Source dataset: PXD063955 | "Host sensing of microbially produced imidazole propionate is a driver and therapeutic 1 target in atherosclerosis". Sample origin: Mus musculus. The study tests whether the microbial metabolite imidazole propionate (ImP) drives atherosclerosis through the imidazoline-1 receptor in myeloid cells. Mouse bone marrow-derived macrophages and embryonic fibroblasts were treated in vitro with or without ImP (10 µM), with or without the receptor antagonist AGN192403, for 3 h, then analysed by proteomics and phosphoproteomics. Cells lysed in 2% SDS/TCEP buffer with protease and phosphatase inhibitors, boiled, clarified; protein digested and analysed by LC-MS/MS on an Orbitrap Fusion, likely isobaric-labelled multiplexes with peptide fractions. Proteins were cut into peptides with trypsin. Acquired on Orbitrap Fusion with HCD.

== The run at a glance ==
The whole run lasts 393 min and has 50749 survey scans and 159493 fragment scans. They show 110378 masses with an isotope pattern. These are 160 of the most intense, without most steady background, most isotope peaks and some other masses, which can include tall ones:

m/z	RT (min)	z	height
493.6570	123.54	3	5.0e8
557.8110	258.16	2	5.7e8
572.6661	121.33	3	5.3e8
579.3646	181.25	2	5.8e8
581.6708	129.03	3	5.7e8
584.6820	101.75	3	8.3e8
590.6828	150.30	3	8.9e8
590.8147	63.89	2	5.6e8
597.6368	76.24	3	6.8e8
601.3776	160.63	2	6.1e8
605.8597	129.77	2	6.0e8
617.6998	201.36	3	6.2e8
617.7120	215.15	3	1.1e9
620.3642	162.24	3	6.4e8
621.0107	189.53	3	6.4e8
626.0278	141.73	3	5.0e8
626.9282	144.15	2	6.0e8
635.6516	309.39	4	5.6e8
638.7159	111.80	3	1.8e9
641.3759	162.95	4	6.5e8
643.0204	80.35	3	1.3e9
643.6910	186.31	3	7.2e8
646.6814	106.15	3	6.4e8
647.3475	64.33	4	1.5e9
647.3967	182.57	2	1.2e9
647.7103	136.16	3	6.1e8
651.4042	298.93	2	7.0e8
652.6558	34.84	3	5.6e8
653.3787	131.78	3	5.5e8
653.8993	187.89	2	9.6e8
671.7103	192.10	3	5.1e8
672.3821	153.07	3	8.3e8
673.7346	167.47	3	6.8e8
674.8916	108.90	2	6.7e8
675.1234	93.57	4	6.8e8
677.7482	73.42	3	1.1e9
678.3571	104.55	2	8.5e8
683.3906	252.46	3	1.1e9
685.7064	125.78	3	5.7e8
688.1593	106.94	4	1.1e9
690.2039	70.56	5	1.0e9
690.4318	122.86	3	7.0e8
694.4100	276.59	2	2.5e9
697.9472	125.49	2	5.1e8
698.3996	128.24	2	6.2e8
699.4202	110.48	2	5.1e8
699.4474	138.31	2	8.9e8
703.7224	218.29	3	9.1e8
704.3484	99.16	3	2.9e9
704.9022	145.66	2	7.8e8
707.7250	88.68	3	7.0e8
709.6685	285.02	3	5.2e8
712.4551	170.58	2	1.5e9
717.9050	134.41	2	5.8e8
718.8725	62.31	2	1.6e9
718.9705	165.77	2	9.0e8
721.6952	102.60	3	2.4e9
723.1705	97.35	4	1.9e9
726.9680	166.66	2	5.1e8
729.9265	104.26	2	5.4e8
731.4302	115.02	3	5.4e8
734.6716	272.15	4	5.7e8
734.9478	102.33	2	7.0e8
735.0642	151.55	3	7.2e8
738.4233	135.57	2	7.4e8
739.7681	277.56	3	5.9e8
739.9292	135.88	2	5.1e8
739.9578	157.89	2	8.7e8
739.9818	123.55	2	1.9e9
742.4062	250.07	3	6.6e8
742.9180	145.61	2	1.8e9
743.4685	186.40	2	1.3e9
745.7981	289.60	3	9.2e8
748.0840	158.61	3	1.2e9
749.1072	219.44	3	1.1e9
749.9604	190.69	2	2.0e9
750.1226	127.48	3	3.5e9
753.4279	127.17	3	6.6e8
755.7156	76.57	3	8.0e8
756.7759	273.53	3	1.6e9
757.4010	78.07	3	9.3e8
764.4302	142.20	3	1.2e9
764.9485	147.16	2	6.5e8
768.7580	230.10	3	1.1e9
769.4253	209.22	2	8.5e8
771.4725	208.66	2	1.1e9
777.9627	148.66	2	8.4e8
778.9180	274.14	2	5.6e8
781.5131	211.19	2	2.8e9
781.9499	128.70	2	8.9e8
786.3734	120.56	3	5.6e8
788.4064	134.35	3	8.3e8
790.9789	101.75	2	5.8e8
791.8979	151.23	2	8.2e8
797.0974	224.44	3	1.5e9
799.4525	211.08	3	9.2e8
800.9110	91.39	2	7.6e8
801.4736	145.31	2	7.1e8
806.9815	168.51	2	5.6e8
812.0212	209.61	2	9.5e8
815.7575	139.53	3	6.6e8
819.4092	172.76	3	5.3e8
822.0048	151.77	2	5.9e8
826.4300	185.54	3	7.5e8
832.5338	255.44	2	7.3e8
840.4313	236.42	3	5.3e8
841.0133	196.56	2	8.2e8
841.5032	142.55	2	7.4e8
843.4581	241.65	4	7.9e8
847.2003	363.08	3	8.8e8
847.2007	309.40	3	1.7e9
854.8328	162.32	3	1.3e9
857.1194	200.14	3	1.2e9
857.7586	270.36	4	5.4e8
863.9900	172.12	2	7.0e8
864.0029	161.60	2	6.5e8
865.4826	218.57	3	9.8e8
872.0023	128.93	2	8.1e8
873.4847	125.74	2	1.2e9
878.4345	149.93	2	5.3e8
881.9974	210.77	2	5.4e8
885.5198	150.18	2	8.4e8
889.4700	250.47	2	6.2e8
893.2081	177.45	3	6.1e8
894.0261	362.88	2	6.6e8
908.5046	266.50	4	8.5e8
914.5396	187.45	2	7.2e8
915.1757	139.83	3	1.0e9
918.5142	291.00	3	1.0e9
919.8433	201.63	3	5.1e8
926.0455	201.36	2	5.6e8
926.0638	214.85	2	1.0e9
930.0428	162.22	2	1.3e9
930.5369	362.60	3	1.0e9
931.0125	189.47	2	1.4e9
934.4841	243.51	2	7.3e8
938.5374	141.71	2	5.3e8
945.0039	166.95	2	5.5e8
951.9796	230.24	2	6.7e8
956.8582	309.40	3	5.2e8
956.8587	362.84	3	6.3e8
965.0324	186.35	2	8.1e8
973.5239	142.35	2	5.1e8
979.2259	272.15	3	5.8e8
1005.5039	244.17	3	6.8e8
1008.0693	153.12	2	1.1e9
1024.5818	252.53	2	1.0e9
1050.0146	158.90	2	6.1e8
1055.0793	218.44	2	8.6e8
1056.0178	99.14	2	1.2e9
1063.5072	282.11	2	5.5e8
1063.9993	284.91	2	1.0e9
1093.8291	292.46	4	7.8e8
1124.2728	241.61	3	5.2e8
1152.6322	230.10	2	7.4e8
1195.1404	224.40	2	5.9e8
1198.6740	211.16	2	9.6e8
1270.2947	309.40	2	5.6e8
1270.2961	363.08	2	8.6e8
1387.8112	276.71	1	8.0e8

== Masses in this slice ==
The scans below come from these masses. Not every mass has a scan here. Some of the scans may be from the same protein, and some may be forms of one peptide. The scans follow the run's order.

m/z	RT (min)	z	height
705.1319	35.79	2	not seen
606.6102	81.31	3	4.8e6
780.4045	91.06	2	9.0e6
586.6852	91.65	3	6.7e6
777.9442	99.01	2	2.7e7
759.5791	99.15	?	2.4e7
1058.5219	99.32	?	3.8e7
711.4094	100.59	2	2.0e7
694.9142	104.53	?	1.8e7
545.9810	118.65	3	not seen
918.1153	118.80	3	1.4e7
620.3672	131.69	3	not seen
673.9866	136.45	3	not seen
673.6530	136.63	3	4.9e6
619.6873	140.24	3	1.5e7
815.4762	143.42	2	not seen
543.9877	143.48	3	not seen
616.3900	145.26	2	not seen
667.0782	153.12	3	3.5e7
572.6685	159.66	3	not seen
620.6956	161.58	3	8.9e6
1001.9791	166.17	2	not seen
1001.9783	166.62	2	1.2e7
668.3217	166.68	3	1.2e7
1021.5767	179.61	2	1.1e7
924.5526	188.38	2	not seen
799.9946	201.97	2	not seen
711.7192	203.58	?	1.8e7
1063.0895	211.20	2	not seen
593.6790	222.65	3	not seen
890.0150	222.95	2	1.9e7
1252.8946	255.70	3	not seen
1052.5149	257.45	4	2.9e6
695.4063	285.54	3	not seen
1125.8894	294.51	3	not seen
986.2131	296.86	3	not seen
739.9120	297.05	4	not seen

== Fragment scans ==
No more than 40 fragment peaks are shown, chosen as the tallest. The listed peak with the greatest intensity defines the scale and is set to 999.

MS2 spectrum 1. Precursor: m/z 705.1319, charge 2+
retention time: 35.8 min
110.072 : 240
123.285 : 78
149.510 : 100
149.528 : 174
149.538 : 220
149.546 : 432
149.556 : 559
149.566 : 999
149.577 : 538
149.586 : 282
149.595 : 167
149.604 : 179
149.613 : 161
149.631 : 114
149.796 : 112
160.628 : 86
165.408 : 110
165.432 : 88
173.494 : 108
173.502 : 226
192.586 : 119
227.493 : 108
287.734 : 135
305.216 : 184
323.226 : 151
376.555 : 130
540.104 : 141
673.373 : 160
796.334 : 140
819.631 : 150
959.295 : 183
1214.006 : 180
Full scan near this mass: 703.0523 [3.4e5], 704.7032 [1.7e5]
Shortlist: no reliable match

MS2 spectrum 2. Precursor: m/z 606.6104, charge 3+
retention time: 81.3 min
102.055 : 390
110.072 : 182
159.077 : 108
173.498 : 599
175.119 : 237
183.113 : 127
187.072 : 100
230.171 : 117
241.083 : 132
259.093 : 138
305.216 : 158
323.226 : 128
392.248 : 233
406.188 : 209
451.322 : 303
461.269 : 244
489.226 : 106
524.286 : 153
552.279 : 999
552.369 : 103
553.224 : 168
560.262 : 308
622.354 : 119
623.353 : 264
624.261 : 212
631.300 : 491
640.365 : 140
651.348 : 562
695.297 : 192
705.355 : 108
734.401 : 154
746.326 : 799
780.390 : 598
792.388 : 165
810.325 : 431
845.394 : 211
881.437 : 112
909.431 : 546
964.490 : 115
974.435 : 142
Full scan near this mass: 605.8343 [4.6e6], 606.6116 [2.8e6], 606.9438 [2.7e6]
Shortlist: none found

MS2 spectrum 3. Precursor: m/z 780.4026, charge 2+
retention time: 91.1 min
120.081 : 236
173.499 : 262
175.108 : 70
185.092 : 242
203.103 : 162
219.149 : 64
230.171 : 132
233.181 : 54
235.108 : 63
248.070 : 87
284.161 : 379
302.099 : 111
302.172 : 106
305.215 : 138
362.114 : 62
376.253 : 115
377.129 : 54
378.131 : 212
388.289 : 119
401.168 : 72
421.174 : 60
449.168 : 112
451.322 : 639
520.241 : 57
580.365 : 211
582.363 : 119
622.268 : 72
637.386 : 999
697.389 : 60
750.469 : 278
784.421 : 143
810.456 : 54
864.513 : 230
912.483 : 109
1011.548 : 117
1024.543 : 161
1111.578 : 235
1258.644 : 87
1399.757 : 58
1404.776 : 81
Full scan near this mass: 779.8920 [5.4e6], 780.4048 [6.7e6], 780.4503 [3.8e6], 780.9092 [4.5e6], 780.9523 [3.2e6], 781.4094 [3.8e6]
Shortlist:
  TTVFSC(+57.02)NLGEK(+304.21) (prob. 0.99)
Marked peaks:
* 120.081 = imm(F)
* 175.108 = a2
* 185.092 = b2-H2O
* 203.103 = b2
* 235.108 = internal FS
* 248.070 = internal SC(+57.02)
* 284.161 = b3-H2O
* 302.172 = b3
* 305.215 = cleaved tag
* 362.114 = internal SC(+57.02)N
* 451.322 = y1
* 580.365 = y2
* 637.386 = y3
* 750.469 = y4
* 864.513 = y5
* 1024.543 = y6
* 1111.578 = y7
* 1258.644 = y8

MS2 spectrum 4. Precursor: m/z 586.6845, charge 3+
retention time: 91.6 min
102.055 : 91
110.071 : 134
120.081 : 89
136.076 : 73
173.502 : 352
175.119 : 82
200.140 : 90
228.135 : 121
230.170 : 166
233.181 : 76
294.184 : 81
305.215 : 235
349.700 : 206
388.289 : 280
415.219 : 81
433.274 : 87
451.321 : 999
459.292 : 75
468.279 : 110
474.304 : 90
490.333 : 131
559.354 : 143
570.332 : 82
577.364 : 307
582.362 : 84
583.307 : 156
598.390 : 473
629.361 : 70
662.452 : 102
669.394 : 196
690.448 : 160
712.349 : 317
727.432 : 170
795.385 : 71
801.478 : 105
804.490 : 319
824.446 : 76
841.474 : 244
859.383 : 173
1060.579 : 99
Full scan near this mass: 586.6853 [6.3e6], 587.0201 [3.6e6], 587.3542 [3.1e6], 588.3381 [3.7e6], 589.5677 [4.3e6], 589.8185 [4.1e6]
Shortlist:
  K(+304.21)GSLNINEFK(+304.21) (prob. 0.95)
Marked peaks:
* 102.055 = imm(E)
* 120.081 = imm(F)
* 200.140 = internal LN-CO
* 228.135 = internal LN
* 305.215 = cleaved tag
* 451.321 = y1
* 459.292 = b6^2
* 490.333 = b2
* 559.354 = b3-H2O
* 577.364 = b3
* 598.390 = y2
* 662.452 = a4
* 690.448 = b4
* 727.432 = y3
* 804.490 = b5
* 824.446 = y4-NH3
* 841.474 = y4

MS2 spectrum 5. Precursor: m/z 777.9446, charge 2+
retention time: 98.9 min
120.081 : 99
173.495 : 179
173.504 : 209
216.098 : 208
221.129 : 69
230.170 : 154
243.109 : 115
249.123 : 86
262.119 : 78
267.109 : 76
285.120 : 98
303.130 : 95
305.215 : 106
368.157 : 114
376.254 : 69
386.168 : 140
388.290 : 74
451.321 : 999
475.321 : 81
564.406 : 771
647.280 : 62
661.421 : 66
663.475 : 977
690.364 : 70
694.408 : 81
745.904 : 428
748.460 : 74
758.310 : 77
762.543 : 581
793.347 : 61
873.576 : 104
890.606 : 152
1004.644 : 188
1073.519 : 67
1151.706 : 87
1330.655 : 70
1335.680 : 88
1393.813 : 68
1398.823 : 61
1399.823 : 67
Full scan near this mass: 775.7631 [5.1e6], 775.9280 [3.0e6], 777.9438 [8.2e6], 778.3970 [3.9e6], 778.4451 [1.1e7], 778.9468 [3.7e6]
Shortlist:
  TNSTFNQVVLK(+304.21) (prob. 0.99)
Marked peaks:
* 120.081 = imm(F)
* 216.098 = b2
* 221.129 = internal TF-CO
* 243.109 = internal NQ
* 249.123 = internal TF
* 262.119 = internal FN
* 285.120 = b3-H2O
* 303.130 = b3
* 305.215 = cleaved tag
* 386.168 = b4-H2O
* 451.321 = y1
* 564.406 = y2
* 647.280 = b6-H2O
* 663.475 = y3
* 762.543 = y4
* 793.347 = b7
* 873.576 = y5-NH3
* 890.606 = y5
* 1004.644 = y6
* 1151.706 = y7

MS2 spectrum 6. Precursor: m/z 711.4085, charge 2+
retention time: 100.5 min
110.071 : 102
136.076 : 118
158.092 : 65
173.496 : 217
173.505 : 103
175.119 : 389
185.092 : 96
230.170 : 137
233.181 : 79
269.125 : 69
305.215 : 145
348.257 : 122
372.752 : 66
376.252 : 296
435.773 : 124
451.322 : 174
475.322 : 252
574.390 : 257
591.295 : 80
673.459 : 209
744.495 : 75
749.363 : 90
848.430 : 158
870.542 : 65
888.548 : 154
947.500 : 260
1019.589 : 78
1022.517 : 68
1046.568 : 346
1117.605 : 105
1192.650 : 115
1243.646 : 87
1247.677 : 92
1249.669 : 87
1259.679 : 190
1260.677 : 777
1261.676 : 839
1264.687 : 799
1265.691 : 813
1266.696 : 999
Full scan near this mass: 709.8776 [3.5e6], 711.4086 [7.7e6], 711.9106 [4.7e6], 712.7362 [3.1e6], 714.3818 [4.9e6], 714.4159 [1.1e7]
Shortlist:
  (+304.21)-GLVPSNFVER (prob. 0.90)
Marked peaks:
* 158.092 = y1-NH3
* 175.119 = y1
* 305.215 = cleaved tag
* 475.322 = b2
* 574.390 = b3
* 848.430 = y7
* 947.500 = y8
* 1019.589 = b7

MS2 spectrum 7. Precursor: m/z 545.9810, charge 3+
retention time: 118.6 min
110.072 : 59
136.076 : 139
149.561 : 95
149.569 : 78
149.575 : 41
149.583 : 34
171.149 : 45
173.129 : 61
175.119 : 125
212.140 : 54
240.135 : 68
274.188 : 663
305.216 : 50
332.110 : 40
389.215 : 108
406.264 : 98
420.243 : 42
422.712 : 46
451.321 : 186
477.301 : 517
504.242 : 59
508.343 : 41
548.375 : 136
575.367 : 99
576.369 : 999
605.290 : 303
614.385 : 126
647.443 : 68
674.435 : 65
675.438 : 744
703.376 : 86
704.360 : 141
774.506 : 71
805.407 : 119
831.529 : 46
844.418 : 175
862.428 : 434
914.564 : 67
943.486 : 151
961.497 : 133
Shortlist:
  (+304.21)-TAVVVGTVTDDVR (prob. 0.99)
Marked peaks:
* 175.119 = y1
* 274.188 = y2
* 305.216 = cleaved tag
* 332.110 = internal TDD
* 389.215 = y3
* 406.264 = b1
* 422.712 = y8-H2O^2
* 477.301 = b2
* 504.242 = y4
* 548.375 = a3
* 576.369 = b3
* 605.290 = y5
* 647.443 = a4
* 675.438 = b4
* 704.360 = y6
* 774.506 = b5
* 805.407 = y7
* 831.529 = b6
* 844.418 = y8-H2O
* 862.428 = y8
* 914.564 = b7-H2O
* 943.486 = y9-H2O
* 961.497 = y9

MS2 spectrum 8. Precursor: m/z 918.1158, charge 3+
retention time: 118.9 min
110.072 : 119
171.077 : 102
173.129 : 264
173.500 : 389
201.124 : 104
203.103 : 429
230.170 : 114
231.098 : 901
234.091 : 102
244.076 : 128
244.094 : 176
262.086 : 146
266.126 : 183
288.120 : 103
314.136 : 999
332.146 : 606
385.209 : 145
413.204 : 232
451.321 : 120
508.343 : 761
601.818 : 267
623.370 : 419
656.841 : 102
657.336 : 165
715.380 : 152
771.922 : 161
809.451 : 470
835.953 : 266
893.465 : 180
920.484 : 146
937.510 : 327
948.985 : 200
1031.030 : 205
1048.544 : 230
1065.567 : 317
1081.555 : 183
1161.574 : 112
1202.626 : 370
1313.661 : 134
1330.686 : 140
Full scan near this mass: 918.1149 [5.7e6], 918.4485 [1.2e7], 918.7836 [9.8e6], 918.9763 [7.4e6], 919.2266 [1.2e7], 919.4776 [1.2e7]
Shortlist:
  TETVC(+57.02)TFQDGALVQHQQWDGK(+304.21) (prob. 0.99)
Marked peaks:
* 110.072 = imm(H)
* 173.129 = internal TV-CO
* 201.124 = internal TV
* 203.103 = a2
* 231.098 = b2
* 234.091 = internal C(+57.02)T-CO
* 244.076 = internal C(+57.02)T-H2O
* 244.094 = internal QD
* 262.086 = internal C(+57.02)T
* 266.126 = internal QH
* 314.136 = b3-H2O
* 332.146 = b3
* 413.204 = b4-H2O
* 451.321 = y1
* 508.343 = y2
* 601.818 = y7^2
* 623.370 = y3
* 656.841 = y8-H2O^2
* 657.336 = y8-NH3^2
* 715.380 = y9^2
* 771.922 = y10^2
* 809.451 = y4
* 835.953 = y12^2
* 893.465 = y13^2
* 920.484 = y5-NH3
* 937.510 = y5
* 948.985 = y14-NH3^2
* 1031.030 = y15^2
* 1048.544 = y6-NH3
* 1065.567 = y6
* 1081.555 = y16^2
* 1161.574 = y17^2
* 1202.626 = y7
* 1313.661 = y8-NH3
* 1330.686 = y8

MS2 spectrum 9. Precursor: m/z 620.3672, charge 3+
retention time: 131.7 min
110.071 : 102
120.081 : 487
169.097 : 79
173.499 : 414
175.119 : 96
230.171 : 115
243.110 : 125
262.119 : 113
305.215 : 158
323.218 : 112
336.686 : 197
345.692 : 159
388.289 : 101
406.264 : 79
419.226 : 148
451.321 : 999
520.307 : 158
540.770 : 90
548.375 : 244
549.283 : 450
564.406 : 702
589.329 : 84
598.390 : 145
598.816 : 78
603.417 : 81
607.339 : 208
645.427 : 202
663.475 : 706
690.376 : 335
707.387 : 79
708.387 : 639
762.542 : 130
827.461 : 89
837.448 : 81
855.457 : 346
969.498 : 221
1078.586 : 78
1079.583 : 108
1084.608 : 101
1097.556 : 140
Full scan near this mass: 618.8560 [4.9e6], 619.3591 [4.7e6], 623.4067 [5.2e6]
Compared with scan 5, this peptide measures about 304.21 Da heavier. The peaks in common include scan 5's y1, y2, y3 and y4. Shifted by that mass: that scan's b2 to 520.307, b3 to 607.339, b7 to 1097.556.
Shortlist:
  (+304.21)-TNSTFNQVVLK(+304.21) (prob. 0.99)
Marked peaks:
* 120.081 = imm(F)
* 243.110 = internal NQ
* 262.119 = internal FN
* 305.215 = cleaved tag
* 406.264 = b1
* 451.321 = y1
* 520.307 = b2
* 564.406 = y2
* 589.329 = b3-H2O
* 607.339 = b3
* 663.475 = y3
* 690.376 = b4-H2O
* 708.387 = b4
* 762.542 = y4
* 827.461 = a5
* 837.448 = b5-H2O
* 855.457 = b5
* 969.498 = b6
* 1097.556 = b7

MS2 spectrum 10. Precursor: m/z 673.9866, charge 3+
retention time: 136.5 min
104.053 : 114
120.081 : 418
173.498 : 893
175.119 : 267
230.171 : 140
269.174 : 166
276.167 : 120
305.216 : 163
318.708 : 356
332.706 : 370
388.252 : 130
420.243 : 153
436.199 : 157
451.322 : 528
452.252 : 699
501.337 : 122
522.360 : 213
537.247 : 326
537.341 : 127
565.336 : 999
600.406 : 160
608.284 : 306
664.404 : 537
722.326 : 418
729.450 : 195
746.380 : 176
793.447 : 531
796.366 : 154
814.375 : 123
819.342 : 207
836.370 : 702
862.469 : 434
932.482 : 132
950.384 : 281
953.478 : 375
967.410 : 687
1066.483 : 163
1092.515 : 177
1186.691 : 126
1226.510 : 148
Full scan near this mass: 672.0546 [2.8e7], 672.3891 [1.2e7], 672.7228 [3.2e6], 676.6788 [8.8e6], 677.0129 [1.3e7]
Shortlist:
  (+304.21)-M(+15.99)IVEC(+57.02)VMNNATC(+57.02)TR as its M+1 isotope (prob. 0.99)
Marked peaks:
* 104.053 = imm(M)
* 175.119 = y1
* 276.167 = y2
* 305.216 = cleaved tag
* 436.199 = y3
* 452.252 = b1
* 501.337 = b2-CH4SO
* 537.247 = y4
* 537.341 = a2
* 565.336 = b2
* 600.406 = b3-CH4SO
* 608.284 = y5
* 664.404 = b3
* 722.326 = y6
* 729.450 = b4-CH4SO
* 793.447 = b4
* 819.342 = y7-NH3
* 836.370 = y7
* 950.384 = y8-NH3
* 953.478 = b5
* 967.410 = y8
* 1066.483 = y9
* 1226.510 = y10

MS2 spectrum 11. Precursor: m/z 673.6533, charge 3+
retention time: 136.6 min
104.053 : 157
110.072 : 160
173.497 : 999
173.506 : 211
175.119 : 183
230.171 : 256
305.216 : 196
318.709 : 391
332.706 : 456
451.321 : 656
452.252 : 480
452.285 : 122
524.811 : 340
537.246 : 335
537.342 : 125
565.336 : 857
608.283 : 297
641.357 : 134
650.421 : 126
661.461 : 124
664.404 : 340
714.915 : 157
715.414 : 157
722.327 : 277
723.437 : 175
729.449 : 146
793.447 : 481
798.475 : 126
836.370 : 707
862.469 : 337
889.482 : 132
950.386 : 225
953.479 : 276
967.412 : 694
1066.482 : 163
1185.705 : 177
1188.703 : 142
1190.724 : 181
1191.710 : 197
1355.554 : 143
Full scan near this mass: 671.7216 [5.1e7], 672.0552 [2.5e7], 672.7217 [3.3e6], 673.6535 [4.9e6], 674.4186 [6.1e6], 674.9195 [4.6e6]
Shortlist:
  (+304.21)-M(+15.99)IVEC(+57.02)VMNNATC(+57.02)TR (prob. 0.99)
Marked peaks:
* 104.053 = imm(M)
* 175.119 = y1
* 305.216 = cleaved tag
* 452.252 = b1
* 537.246 = y4
* 537.342 = a2
* 565.336 = b2
* 608.283 = y5
* 664.404 = b3
* 722.327 = y6
* 729.449 = b4-CH4SO
* 793.447 = b4
* 836.370 = y7
* 889.482 = b5-CH4SO
* 950.386 = y8-NH3
* 953.479 = b5
* 967.412 = y8
* 1066.482 = y9
* 1355.554 = y11

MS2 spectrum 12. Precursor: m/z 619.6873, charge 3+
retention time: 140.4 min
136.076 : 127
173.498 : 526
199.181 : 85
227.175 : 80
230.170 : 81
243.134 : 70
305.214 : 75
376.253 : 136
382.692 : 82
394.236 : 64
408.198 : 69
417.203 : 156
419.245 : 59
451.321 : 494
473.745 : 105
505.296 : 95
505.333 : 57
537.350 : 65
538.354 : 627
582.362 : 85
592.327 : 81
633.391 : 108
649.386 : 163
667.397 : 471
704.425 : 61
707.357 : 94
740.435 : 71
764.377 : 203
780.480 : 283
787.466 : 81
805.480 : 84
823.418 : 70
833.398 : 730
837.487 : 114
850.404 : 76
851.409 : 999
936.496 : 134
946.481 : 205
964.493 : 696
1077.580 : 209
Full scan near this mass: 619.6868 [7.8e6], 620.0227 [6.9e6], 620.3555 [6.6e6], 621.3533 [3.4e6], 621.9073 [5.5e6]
Shortlist:
  (+304.21)-AESDGSLLLESK(+304.21) (prob. 0.99)
Marked peaks:
* 199.181 = internal LL-CO
* 227.175 = internal LL
* 243.134 = internal LE
* 305.214 = cleaved tag
* 376.253 = b1
* 451.321 = y1
* 505.296 = b2
* 538.354 = y2
* 592.327 = b3
* 649.386 = y3-H2O
* 667.397 = y3
* 707.357 = b4
* 764.377 = b5
* 780.480 = y4
* 823.418 = a6
* 833.398 = b6-H2O
* 851.409 = b6
* 936.496 = a7
* 946.481 = b7-H2O
* 964.493 = b7
* 1077.580 = b8

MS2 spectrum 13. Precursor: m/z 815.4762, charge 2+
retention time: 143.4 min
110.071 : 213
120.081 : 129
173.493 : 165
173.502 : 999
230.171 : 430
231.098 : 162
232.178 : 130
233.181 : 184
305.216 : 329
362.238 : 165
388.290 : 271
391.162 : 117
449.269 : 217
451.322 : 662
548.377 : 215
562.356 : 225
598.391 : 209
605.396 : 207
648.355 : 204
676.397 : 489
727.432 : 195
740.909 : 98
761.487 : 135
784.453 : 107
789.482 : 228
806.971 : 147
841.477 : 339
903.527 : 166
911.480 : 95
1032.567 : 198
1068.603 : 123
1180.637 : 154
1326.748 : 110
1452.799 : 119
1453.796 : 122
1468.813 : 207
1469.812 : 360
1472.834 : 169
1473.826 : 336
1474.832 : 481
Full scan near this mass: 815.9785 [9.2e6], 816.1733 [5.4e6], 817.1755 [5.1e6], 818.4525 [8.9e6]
Compared with scan 4, the neutral mass is about 128.09 Da lighter. Shared peaks include that scan's y1, y2, y3 and y4. Moved by the same mass: scan 4's b2 to 362.238 (b1 here), b3 to 449.269 (b2 here), b4 to 562.356 (b3 here), b5 to 676.397 (b4 here).
Shortlist:
  (+304.21)-GSLNINEFK(+304.21) (prob. 0.99)
Marked peaks:
* 120.081 = imm(F)
* 305.216 = cleaved tag
* 362.238 = b1
* 391.162 = internal NEF
* 449.269 = b2
* 451.322 = y1
* 562.356 = b3
* 598.391 = y2
* 676.397 = b4
* 727.432 = y3
* 761.487 = a5
* 789.482 = b5
* 806.971 = precursor-NH3^2
* 841.477 = y4
* 903.527 = b6
* 1032.567 = b7
* 1068.603 = y6

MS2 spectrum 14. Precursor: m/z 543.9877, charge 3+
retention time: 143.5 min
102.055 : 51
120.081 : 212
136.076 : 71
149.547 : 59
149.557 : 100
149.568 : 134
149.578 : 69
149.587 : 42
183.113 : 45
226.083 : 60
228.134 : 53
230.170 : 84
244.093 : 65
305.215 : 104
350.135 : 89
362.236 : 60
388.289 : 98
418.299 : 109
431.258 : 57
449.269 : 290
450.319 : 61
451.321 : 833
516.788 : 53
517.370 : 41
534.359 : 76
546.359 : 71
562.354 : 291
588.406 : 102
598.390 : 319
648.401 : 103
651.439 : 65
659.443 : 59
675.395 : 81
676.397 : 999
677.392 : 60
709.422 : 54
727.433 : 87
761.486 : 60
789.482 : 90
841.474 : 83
The same neutral mass as scan 13, in a different charge state and at about the same time. Recurring here: scan 13's b2, b3, b4, b5, y1, y2, y3 and y4.
Shortlist:
  (+304.21)-GSLNINEFK(+304.21) (prob. 0.99)
Marked peaks:
* 102.055 = imm(E)
* 120.081 = imm(F)
* 226.083 = internal NE-H2O
* 228.134 = internal LN
* 244.093 = internal NE
* 305.215 = cleaved tag
* 362.236 = b1
* 431.258 = b2-H2O
* 449.269 = b2
* 451.321 = y1
* 534.359 = a3
* 562.354 = b3
* 598.390 = y2
* 648.401 = a4
* 676.397 = b4
* 709.422 = y3-H2O
* 727.433 = y3
* 761.486 = a5
* 789.482 = b5
* 841.474 = y4

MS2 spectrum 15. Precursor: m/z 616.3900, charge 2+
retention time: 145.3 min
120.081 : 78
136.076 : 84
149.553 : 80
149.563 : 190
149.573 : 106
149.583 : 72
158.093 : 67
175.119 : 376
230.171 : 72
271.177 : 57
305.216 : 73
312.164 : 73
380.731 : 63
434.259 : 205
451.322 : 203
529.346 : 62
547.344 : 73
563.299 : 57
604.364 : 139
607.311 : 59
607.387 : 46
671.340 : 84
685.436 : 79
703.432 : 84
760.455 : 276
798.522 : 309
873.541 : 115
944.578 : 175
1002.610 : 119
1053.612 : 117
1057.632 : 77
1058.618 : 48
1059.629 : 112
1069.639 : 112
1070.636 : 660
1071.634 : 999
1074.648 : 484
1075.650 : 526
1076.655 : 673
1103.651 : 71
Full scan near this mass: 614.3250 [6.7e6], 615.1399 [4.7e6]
Shortlist:
  (+304.21)-ELGVGLALR (prob. 0.99)
Marked peaks:
* 158.093 = y1-NH3
* 175.119 = y1
* 271.177 = y2-NH3
* 305.216 = cleaved tag
* 434.259 = b1
* 529.346 = y5
* 547.344 = b2
* 604.364 = b3
* 607.387 = precursor-H2O^2
* 685.436 = y7
* 703.432 = b4
* 760.455 = b5
* 798.522 = y8
* 873.541 = b6
* 944.578 = b7

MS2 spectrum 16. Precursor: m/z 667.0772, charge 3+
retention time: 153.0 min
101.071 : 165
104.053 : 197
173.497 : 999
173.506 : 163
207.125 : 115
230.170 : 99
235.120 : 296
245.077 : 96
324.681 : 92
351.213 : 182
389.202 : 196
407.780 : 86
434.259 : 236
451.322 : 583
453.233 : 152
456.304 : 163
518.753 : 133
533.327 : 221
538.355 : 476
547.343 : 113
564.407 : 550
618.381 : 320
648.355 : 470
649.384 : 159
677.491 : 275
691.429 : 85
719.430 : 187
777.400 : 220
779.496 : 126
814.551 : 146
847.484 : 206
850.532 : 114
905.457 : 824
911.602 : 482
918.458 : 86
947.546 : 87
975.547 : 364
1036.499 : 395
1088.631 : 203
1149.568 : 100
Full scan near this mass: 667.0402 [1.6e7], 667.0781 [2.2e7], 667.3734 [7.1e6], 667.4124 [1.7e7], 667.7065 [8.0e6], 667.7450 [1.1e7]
Shortlist:
  (+304.21)-ELATQQLPHLLK(+304.21) (prob. 0.99)
Marked peaks:
* 101.071 = imm(Q)
* 407.780 = y4^2
* 434.259 = b1
* 451.322 = y1
* 456.304 = y5^2
* 547.343 = b2
* 564.407 = y2
* 618.381 = b3
* 677.491 = y3
* 691.429 = y9^2
* 719.430 = b4
* 814.551 = y4
* 847.484 = b5
* 911.602 = y5
* 947.546 = a6
* 975.547 = b6
* 1088.631 = b7
Probably co-isolated: (+304.21)-EVDEQMLAIQSK(+304.21) [z=3] - b2 533.327, y2 538.355, b3 648.355, b4 777.400, y4 779.496, y5 850.532, b5 905.457, b6 1036.499

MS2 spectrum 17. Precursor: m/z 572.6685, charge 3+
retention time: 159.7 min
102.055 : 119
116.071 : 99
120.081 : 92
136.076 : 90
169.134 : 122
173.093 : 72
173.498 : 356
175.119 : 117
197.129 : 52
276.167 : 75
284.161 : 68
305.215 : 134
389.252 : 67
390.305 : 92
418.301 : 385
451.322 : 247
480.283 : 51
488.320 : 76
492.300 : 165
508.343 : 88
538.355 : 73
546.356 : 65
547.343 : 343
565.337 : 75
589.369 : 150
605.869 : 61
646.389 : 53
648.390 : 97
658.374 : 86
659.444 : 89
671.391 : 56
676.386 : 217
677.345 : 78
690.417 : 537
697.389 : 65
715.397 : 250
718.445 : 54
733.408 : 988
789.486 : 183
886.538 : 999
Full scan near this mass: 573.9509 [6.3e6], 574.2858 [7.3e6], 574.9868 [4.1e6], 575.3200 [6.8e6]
Shortlist:
  (+304.21)-LEEGPPVTTVLTR (prob. 0.99)
Marked peaks:
* 102.055 = imm(E)
* 169.134 = internal PV-CO
* 175.119 = y1
* 197.129 = internal PV
* 276.167 = y2
* 305.215 = cleaved tag
* 389.252 = y3
* 390.305 = a1
* 418.301 = b1
* 488.320 = y4
* 492.300 = y9^2
* 547.343 = b2
* 589.369 = y5
* 648.390 = a3
* 658.374 = b3-H2O
* 676.386 = b3
* 690.417 = y6
* 715.397 = b4-H2O
* 733.408 = b4
* 789.486 = y7
* 886.538 = y8

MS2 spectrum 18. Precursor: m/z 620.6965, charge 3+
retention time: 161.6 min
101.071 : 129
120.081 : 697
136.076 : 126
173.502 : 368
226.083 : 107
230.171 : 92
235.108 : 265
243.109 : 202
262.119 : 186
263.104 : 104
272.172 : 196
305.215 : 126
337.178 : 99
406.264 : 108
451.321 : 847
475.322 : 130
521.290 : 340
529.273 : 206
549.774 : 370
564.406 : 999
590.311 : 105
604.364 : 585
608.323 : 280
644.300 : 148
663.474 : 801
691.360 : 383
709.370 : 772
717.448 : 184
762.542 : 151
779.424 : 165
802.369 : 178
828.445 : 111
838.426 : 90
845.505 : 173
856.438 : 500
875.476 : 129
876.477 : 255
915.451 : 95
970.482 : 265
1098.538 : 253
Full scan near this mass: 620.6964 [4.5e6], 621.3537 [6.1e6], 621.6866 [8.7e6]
Against scan 9, the neutral mass is about 0.99 Da heavier. The peaks in common include scan 9's b1, y1, y2, y3 and y4. Shifted by that mass: scan 9's b2 to 521.290, b3 to 608.323, b4 to 709.370, b5 to 856.438, b6 to 970.482.
Shortlist:
  (+304.21)-TN(+0.98)STFNQVVLK(+304.21) (prob. 0.99)
Marked peaks:
* 101.071 = imm(Q)
* 120.081 = imm(F)
* 243.109 = internal NQ
* 262.119 = internal FN
* 305.215 = cleaved tag
* 406.264 = b1
* 451.321 = y1
* 521.290 = b2
* 564.406 = y2
* 590.311 = b3-H2O
* 608.323 = b3
* 663.474 = y3
* 691.360 = b4-H2O
* 709.370 = b4
* 762.542 = y4
* 828.445 = a5
* 838.426 = b5-H2O
* 856.438 = b5
* 970.482 = b6
* 1098.538 = b7

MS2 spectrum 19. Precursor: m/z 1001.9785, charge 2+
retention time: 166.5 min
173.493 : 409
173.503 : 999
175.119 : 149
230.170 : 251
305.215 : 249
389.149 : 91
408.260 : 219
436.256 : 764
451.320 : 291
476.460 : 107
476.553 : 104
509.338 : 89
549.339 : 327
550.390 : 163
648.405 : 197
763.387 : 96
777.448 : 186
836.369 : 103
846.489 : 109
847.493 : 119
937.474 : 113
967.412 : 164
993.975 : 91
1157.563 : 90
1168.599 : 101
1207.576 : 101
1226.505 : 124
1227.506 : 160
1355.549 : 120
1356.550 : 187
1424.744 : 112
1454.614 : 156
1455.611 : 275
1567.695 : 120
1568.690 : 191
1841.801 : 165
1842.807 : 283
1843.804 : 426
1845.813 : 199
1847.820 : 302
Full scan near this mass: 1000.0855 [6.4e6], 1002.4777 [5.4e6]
Against scan 11, the neutral mass is about 16.00 Da lighter. The peaks in common include that scan's y1, y7, y8 and y11. Moved by the same mass: that scan's b1 to 436.256, b2 to 549.339, b3 to 648.405, b4 to 777.448, b5 to 937.474.
Shortlist:
  (+304.21)-MIVEC(+57.02)VMNNATC(+57.02)TR (prob. 0.99)
Marked peaks:
* 175.119 = y1
* 305.215 = cleaved tag
* 389.149 = internal VEC(+57.02)
* 408.260 = a1
* 436.256 = b1
* 549.339 = b2
* 648.405 = b3
* 777.448 = b4
* 836.369 = y7
* 937.474 = b5
* 967.412 = y8
* 1226.505 = y10
* 1227.506 = y10 M+1
* 1355.549 = y11
* 1356.550 = y11 M+1
* 1454.614 = y12
* 1455.611 = y12 M+1
* 1567.695 = y13
* 1568.690 = y13 M+1

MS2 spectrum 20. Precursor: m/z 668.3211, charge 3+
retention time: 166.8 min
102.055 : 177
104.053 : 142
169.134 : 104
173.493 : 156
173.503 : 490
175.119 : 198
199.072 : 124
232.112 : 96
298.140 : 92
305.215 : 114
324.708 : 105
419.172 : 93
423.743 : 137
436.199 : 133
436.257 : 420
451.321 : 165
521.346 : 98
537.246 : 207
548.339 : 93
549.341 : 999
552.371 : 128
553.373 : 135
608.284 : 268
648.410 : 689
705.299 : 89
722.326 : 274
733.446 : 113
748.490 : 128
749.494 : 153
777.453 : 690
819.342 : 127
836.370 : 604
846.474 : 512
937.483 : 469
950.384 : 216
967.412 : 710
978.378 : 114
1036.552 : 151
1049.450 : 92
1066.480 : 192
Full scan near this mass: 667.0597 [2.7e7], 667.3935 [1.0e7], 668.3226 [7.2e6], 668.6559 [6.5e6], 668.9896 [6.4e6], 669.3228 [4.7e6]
The same neutral mass as scan 19, in a different charge state and at about the same time. The peaks in common include scan 19's b1, b2, b3, b4, b5, y1, y7 and y8.
Shortlist:
  (+304.21)-MIVEC(+57.02)VMNNATC(+57.02)TR (prob. 0.99)
Marked peaks:
* 102.055 = imm(E)
* 104.053 = imm(M)
* 175.119 = y1
* 305.215 = cleaved tag
* 419.172 = y3-NH3
* 436.199 = y3
* 436.257 = b1
* 521.346 = a2
* 537.246 = y4
* 549.341 = b2
* 608.284 = y5
* 648.410 = b3
* 705.299 = y6-NH3
* 722.326 = y6
* 777.453 = b4
* 819.342 = y7-NH3
* 836.370 = y7
* 937.483 = b5
* 950.384 = y8-NH3
* 967.412 = y8
* 1036.552 = b6
* 1049.450 = y9-NH3
* 1066.480 = y9

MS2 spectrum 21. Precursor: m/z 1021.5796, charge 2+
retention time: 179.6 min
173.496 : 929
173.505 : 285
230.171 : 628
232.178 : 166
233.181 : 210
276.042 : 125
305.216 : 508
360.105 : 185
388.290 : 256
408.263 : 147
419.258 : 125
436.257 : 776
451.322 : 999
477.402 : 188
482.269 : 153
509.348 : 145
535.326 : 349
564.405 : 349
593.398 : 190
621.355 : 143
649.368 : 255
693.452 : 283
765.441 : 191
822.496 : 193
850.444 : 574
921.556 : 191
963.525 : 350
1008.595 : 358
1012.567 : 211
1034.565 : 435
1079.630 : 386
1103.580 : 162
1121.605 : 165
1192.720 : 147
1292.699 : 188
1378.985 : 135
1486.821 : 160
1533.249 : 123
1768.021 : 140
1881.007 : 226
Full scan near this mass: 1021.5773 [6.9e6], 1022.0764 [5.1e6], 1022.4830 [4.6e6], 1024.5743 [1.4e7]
Shortlist:
  (+304.21)-MVNSNLASVEELK(+304.21) (prob. 0.99)
Marked peaks:
* 305.216 = cleaved tag
* 408.263 = a1
* 436.257 = b1
* 451.322 = y1
* 535.326 = b2
* 564.405 = y2
* 649.368 = b3
* 693.452 = y3
* 822.496 = y4
* 850.444 = b5
* 921.556 = y5
* 963.525 = b6
* 1008.595 = y6
* 1012.567 = precursor-H2O^2
* 1034.565 = b7
* 1079.630 = y7
* 1103.580 = b8-H2O
* 1121.605 = b8
* 1192.720 = y8

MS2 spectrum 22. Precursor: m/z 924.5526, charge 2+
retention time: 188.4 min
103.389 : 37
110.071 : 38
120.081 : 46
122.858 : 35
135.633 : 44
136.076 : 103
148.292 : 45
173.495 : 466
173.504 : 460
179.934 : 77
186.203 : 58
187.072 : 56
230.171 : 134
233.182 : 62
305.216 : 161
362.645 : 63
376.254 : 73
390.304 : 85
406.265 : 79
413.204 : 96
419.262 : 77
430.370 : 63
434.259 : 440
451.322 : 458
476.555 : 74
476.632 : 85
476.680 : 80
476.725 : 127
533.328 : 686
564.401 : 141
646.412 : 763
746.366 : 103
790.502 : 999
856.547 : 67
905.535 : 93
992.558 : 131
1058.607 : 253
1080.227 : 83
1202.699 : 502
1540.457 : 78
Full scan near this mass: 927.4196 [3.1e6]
Shortlist:
  (+304.21)-EVIPISDPELK(+304.21) (prob. 0.99)
Marked peaks:
* 305.216 = cleaved tag
* 406.265 = a1
* 413.204 = internal PISD
* 434.259 = b1
* 451.322 = y1
* 533.328 = b2
* 564.401 = y2
* 646.412 = b3
* 790.502 = y4
* 856.547 = b5
* 905.535 = y5
* 992.558 = y6
* 1058.607 = b7
* 1202.699 = y8

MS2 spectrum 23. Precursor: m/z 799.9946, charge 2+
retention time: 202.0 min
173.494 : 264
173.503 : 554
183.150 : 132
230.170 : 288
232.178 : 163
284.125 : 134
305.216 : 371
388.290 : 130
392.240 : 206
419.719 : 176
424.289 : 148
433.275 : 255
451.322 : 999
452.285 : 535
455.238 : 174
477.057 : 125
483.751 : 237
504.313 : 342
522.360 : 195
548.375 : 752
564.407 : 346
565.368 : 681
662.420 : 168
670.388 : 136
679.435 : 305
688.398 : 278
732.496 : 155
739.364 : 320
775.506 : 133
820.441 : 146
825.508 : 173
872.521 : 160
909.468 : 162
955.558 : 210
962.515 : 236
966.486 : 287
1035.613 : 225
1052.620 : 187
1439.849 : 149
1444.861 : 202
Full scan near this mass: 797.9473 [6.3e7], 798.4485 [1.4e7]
Shortlist:
  (+304.21)-QELVNFLK(+304.21) (prob. 0.98)
Marked peaks:
* 305.216 = cleaved tag
* 433.275 = b1
* 451.322 = y1
* 564.407 = y2
* 825.508 = y4

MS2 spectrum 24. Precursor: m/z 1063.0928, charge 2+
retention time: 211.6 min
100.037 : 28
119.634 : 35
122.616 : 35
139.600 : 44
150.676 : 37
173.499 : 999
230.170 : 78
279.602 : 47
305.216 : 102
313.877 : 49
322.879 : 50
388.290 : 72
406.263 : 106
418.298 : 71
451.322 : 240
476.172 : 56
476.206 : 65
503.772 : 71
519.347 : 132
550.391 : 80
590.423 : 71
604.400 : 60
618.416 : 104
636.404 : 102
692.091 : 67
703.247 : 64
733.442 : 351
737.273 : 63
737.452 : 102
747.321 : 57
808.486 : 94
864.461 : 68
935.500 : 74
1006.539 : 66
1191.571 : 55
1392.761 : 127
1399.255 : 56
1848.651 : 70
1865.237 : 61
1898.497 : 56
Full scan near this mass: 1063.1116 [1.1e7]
Shortlist:
  (+304.21)-TLVDPENMLATANK(+304.21) (prob. 0.99)
Marked peaks:
* 305.216 = cleaved tag
* 406.263 = b1
* 451.322 = y1
* 519.347 = b2
* 590.423 = a3
* 618.416 = b3
* 636.404 = y3
* 733.442 = b4
* 737.452 = y4
* 808.486 = y5
* 1392.761 = y10

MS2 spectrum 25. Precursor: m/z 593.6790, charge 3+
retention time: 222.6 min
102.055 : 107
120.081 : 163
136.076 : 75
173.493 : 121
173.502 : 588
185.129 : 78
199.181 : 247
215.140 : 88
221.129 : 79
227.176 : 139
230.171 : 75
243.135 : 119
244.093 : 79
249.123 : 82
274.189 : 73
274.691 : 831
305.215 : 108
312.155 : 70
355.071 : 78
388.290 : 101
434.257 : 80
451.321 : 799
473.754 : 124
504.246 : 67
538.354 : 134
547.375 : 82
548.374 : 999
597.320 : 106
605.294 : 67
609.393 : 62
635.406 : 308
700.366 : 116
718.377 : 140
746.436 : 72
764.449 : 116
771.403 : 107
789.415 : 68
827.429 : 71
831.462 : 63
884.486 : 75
Shortlist:
  ILTFDQLALESPK(+304.21) (prob. 0.99)
Marked peaks:
* 102.055 = imm(E)
* 120.081 = imm(F)
* 185.129 = internal LA
* 199.181 = a2
* 215.140 = internal LT
* 221.129 = internal TF-CO
* 227.176 = b2
* 243.135 = internal LE
* 244.093 = internal DQ
* 249.123 = internal TF
* 274.691 = y2^2
* 305.215 = cleaved tag
* 451.321 = y1
* 504.246 = internal FDQL
* 548.374 = y2
* 635.406 = y3
* 700.366 = b6-H2O
* 718.377 = b6
* 746.436 = y4-H2O
* 764.449 = y4
* 831.462 = b7
* 884.486 = b8-H2O

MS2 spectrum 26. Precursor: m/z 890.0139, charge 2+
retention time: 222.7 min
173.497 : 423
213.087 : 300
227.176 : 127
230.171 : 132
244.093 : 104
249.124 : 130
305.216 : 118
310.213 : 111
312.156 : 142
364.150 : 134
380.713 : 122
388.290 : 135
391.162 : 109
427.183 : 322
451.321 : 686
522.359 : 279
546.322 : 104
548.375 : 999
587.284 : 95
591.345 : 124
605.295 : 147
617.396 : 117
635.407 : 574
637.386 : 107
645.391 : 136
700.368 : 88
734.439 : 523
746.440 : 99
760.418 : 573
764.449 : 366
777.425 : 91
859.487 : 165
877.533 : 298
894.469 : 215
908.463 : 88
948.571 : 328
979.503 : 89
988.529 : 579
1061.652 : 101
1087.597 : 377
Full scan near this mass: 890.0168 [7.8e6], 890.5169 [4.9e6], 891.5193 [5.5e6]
The same neutral mass as scan 25, in a different charge state and at about the same time. Shared peaks include scan 25's b2, y1, y2, y3 and y4.
Shortlist:
  ILTFDQLALESPK(+304.21) (prob. 0.99)
Marked peaks:
* 227.176 = b2
* 305.216 = cleaved tag
* 310.213 = b3-H2O
* 364.150 = internal TFD
* 391.162 = internal FDQ
* 451.321 = y1
* 548.375 = y2
* 617.396 = y3-H2O
* 635.407 = y3
* 700.368 = b6-H2O
* 746.440 = y4-H2O
* 764.449 = y4
* 877.533 = y5
* 948.571 = y6
* 1061.652 = y7

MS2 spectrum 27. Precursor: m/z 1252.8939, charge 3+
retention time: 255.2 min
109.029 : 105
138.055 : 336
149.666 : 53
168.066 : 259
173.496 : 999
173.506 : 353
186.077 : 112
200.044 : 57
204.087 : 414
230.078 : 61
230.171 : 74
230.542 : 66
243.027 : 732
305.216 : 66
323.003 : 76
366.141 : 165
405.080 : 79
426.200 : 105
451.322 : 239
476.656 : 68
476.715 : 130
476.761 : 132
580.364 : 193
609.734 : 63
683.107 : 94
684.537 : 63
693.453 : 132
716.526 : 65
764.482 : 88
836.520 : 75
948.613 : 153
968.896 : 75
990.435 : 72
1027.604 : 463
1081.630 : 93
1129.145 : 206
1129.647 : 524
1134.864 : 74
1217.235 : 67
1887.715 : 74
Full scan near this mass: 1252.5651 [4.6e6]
Shortlist: none found

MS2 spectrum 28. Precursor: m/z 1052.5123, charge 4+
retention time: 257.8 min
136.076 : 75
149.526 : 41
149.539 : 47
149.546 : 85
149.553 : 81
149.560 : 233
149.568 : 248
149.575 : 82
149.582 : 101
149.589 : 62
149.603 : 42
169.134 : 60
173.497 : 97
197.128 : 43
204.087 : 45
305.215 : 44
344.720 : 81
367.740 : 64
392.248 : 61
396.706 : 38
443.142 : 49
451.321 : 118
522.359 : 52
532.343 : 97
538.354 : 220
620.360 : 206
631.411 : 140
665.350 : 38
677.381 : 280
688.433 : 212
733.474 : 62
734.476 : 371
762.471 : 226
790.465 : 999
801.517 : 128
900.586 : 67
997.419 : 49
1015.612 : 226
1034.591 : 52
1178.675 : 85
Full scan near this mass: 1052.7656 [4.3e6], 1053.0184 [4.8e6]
Shortlist:
  (+304.21)-GGLVGLVDYPDDDEDDDEDEDK(+304.21)EDTLPVSK(+304.21) (prob. 0.90)
Marked peaks:
* 136.076 = imm(Y)
* 305.215 = cleaved tag
* 367.740 = y4^2
* 443.142 = internal PDDD
* 451.321 = y1
* 532.343 = b3
* 538.354 = y2
* 631.411 = b4
* 677.381 = internal EDK(+304.21)
* 688.433 = b5
* 734.476 = y4
* 801.517 = b6
* 900.586 = b7
* 1015.612 = b8
* 1178.675 = b9

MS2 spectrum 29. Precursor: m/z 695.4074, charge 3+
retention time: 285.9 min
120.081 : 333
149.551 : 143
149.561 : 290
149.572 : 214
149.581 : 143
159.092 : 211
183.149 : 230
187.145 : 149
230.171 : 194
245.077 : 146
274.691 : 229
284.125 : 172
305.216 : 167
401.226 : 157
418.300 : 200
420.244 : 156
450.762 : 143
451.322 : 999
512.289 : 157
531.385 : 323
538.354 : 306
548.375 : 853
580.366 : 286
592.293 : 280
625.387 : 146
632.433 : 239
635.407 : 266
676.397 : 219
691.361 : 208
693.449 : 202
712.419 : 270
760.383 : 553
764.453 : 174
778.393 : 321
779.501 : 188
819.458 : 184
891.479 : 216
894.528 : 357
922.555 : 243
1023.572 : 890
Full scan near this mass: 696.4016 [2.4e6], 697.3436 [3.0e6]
Compared with scan 25, the neutral mass is about 305.19 Da heavier. The peaks in common include that scan's y1, y2, y2^2, y3 and y4. Moved by the same mass: that scan's b6 to 1023.572.
Shortlist:
  (+304.21)-ILTFDQ(+0.98)LALESPK(+304.21) (prob. 0.99)
Marked peaks:
* 120.081 = imm(F)
* 245.077 = internal DQ(+0.98)
* 274.691 = y2^2
* 305.216 = cleaved tag
* 418.300 = b1
* 451.322 = y1
* 531.385 = b2
* 548.375 = y2
* 632.433 = b3
* 635.407 = y3
* 764.453 = y4
* 779.501 = b4
* 894.528 = b5
* 1023.572 = b6

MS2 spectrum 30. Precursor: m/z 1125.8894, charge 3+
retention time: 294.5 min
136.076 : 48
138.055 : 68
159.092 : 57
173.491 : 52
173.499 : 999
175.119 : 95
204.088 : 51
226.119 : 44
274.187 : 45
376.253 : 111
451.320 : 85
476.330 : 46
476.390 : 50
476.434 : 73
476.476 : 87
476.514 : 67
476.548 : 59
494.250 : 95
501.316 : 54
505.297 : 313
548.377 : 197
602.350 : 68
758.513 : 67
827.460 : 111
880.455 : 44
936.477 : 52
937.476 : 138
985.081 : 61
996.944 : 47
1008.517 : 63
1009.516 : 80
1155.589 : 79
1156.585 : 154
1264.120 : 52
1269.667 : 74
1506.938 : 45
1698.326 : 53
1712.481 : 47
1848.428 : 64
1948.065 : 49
Shortlist: unassigned

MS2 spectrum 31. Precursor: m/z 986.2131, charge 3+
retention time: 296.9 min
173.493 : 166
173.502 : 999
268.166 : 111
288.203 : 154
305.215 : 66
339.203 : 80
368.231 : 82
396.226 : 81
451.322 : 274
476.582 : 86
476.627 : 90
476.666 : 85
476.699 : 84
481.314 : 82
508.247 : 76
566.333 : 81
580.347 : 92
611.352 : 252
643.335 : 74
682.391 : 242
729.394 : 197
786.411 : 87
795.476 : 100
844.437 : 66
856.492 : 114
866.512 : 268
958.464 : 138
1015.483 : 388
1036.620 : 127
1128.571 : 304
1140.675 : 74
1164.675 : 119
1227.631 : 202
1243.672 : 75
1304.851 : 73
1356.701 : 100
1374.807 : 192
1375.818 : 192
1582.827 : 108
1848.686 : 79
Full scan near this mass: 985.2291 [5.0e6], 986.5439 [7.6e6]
Shortlist:
  (+304.21)-NFYGGN(+0.98)GIVGAQVPLGAGIALAC(+57.02)K(+304.21) (prob. 0.95)
Marked peaks:
* 268.166 = internal PLG
* 305.215 = cleaved tag
* 339.203 = internal PLGA
* 396.226 = internal AQVP
* 451.322 = y1
* 566.333 = b2
* 611.352 = y2
* 682.391 = y3
* 729.394 = b3
* 786.411 = b4
* 795.476 = y4
* 866.512 = y5
* 958.464 = b6
* 1015.483 = b7
* 1036.620 = y7
* 1128.571 = b8
* 1164.675 = y9
* 1227.631 = b9
* 1374.807 = y11
* 1375.818 = y11 M+1
* 1582.827 = b13

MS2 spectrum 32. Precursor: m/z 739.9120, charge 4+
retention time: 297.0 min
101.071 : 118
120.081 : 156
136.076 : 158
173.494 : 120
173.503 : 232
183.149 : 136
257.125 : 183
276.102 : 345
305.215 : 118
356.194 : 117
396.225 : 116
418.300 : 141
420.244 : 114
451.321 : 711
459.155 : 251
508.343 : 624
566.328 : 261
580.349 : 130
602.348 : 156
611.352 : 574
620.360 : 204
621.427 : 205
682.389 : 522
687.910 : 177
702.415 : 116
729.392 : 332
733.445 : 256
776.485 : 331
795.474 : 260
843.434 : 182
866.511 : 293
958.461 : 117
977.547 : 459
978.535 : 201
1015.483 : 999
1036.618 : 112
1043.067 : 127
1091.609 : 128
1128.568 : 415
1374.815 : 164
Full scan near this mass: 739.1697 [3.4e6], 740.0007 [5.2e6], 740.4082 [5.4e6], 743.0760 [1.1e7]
The same neutral mass as scan 31, in a different charge state and at about the same time. Recurring here: that scan's b8, y1, y2, y3, y4, y5, y7 and y11.
Shortlist:
  (+304.21)-NFYGGN(+0.98)GIVGAQVPLGAGIALAC(+57.02)K(+304.21) (prob. 0.99)
Marked peaks:
* 101.071 = imm(Q)
* 120.081 = imm(F)
* 136.076 = imm(Y)
* 257.125 = internal GAQ
* 305.215 = cleaved tag
* 356.194 = internal VGAQ
* 396.225 = internal AQVP
* 451.321 = y1
* 566.328 = b2
* 611.352 = y2
* 682.389 = y3
* 687.910 = y11^2
* 729.392 = b3
* 795.474 = y4
* 843.434 = b5
* 866.511 = y5
* 958.461 = b6
* 1015.483 = b7
* 1036.618 = y7
* 1128.568 = b8
* 1374.815 = y11

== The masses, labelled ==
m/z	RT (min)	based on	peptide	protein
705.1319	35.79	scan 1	not assigned	-
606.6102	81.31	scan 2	not assigned	-
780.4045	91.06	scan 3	TTVFSC(+57.02)NLGEK(+304.21)	Fabp5
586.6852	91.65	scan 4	K(+304.21)GSLNINEFK(+304.21)	S100a13
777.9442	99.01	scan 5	TNSTFNQVVLK(+304.21)	Rpl18
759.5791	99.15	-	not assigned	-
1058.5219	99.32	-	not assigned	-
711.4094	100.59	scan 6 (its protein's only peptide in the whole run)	(+304.21)-GLVPSNFVER	Tspoap1 (rests on one peptide)
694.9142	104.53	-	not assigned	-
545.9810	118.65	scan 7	(+304.21)-TAVVVGTVTDDVR	Rpl18
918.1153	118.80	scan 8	TETVC(+57.02)TFQDGALVQHQQWDGK(+304.21)	Fabp5
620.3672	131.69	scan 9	(+304.21)-TNSTFNQVVLK(+304.21)	Rpl18
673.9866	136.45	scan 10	(+304.21)-M(+15.99)IVEC(+57.02)VMNNATC(+57.02)TR as its M+1 isotope	Fabp5
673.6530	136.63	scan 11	(+304.21)-M(+15.99)IVEC(+57.02)VMNNATC(+57.02)TR	Fabp5
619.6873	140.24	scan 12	(+304.21)-AESDGSLLLESK(+304.21)	Ppp4r3a (or a close relative)
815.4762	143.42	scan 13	(+304.21)-GSLNINEFK(+304.21)	S100a13
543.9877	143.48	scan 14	(+304.21)-GSLNINEFK(+304.21)	S100a13
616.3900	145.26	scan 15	(+304.21)-ELGVGLALR	Fabp5
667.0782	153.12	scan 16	(+304.21)-ELATQQLPHLLK(+304.21)	S100a13
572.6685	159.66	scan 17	(+304.21)-LEEGPPVTTVLTR	Pdha1
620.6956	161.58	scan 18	(+304.21)-TN(+0.98)STFNQVVLK(+304.21)	Rpl18
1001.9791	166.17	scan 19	(+304.21)-MIVEC(+57.02)VMNNATC(+57.02)TR	Fabp5
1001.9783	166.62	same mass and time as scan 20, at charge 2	(+304.21)-MIVEC(+57.02)VMNNATC(+57.02)TR	Fabp5
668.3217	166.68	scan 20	(+304.21)-MIVEC(+57.02)VMNNATC(+57.02)TR	Fabp5
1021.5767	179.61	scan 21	(+304.21)-MVNSNLASVEELK(+304.21)	Pdha1
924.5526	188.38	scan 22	(+304.21)-EVIPISDPELK(+304.21)	Ppp4r3a
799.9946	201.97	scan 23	(+304.21)-QELVNFLK(+304.21)	Ppp4r3a
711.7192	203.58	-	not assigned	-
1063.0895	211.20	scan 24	(+304.21)-TLVDPENMLATANK(+304.21)	Ppp4r3a
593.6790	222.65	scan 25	ILTFDQLALESPK(+304.21)	Rpl18
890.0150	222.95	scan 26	ILTFDQLALESPK(+304.21)	Rpl18
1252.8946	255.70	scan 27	not assigned	-
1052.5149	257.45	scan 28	(+304.21)-GGLVGLVDYPDDDEDDDEDEDK(+304.21)EDTLPVSK(+304.21)	Ppp4r3a
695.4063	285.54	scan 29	(+304.21)-ILTFDQ(+0.98)LALESPK(+304.21)	Rpl18
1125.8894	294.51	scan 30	not assigned	-
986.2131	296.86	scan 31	(+304.21)-NFYGGN(+0.98)GIVGAQVPLGAGIALAC(+57.02)K(+304.21)	Pdha1
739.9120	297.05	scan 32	(+304.21)-NFYGGN(+0.98)GIVGAQVPLGAGIALAC(+57.02)K(+304.21)	Pdha1

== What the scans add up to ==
- Scans 3, 8, 10, 11, 15, 19 and 20: 4 peptides of Fatty acid-binding protein 5 (Fabp5, Q05816). These scans cover residues 25-33, 62-72, 83-103 and 116-129 of its 135 residues.
- Scans 4, 13, 14 and 16: 3 peptides of Protein S100-A13 (S100a13, P97352). These scans cover residues 30-51 of its 98 residues.
- Scans 5, 7, 9, 18, 25, 26 and 29: 3 peptides of Large ribosomal subunit protein eL18 (Rpl18, P35980). These scans cover residues 39-49, 79-91 and 120-132 of its 188 residues.
- Scans 12, 22, 23, 24 and 28: 5 peptides of Serine/threonine-protein phosphatase 4 regulatory subunit 3A (Ppp4r3a, Q6P2K6). These scans cover residues 44-55, 248-258, 329-336, 441-454 and 785-814 of its 820 residues. 1 of the peptides could also come from a close relative.
- Scans 17, 21, 31 and 32: 3 peptides of Pyruvate dehydrogenase E1 component subunit alpha, somatic form, mitochondrial (Pdha1, P35486). These scans cover residues 46-58, 159-182 and 324-336 of its 390 residues.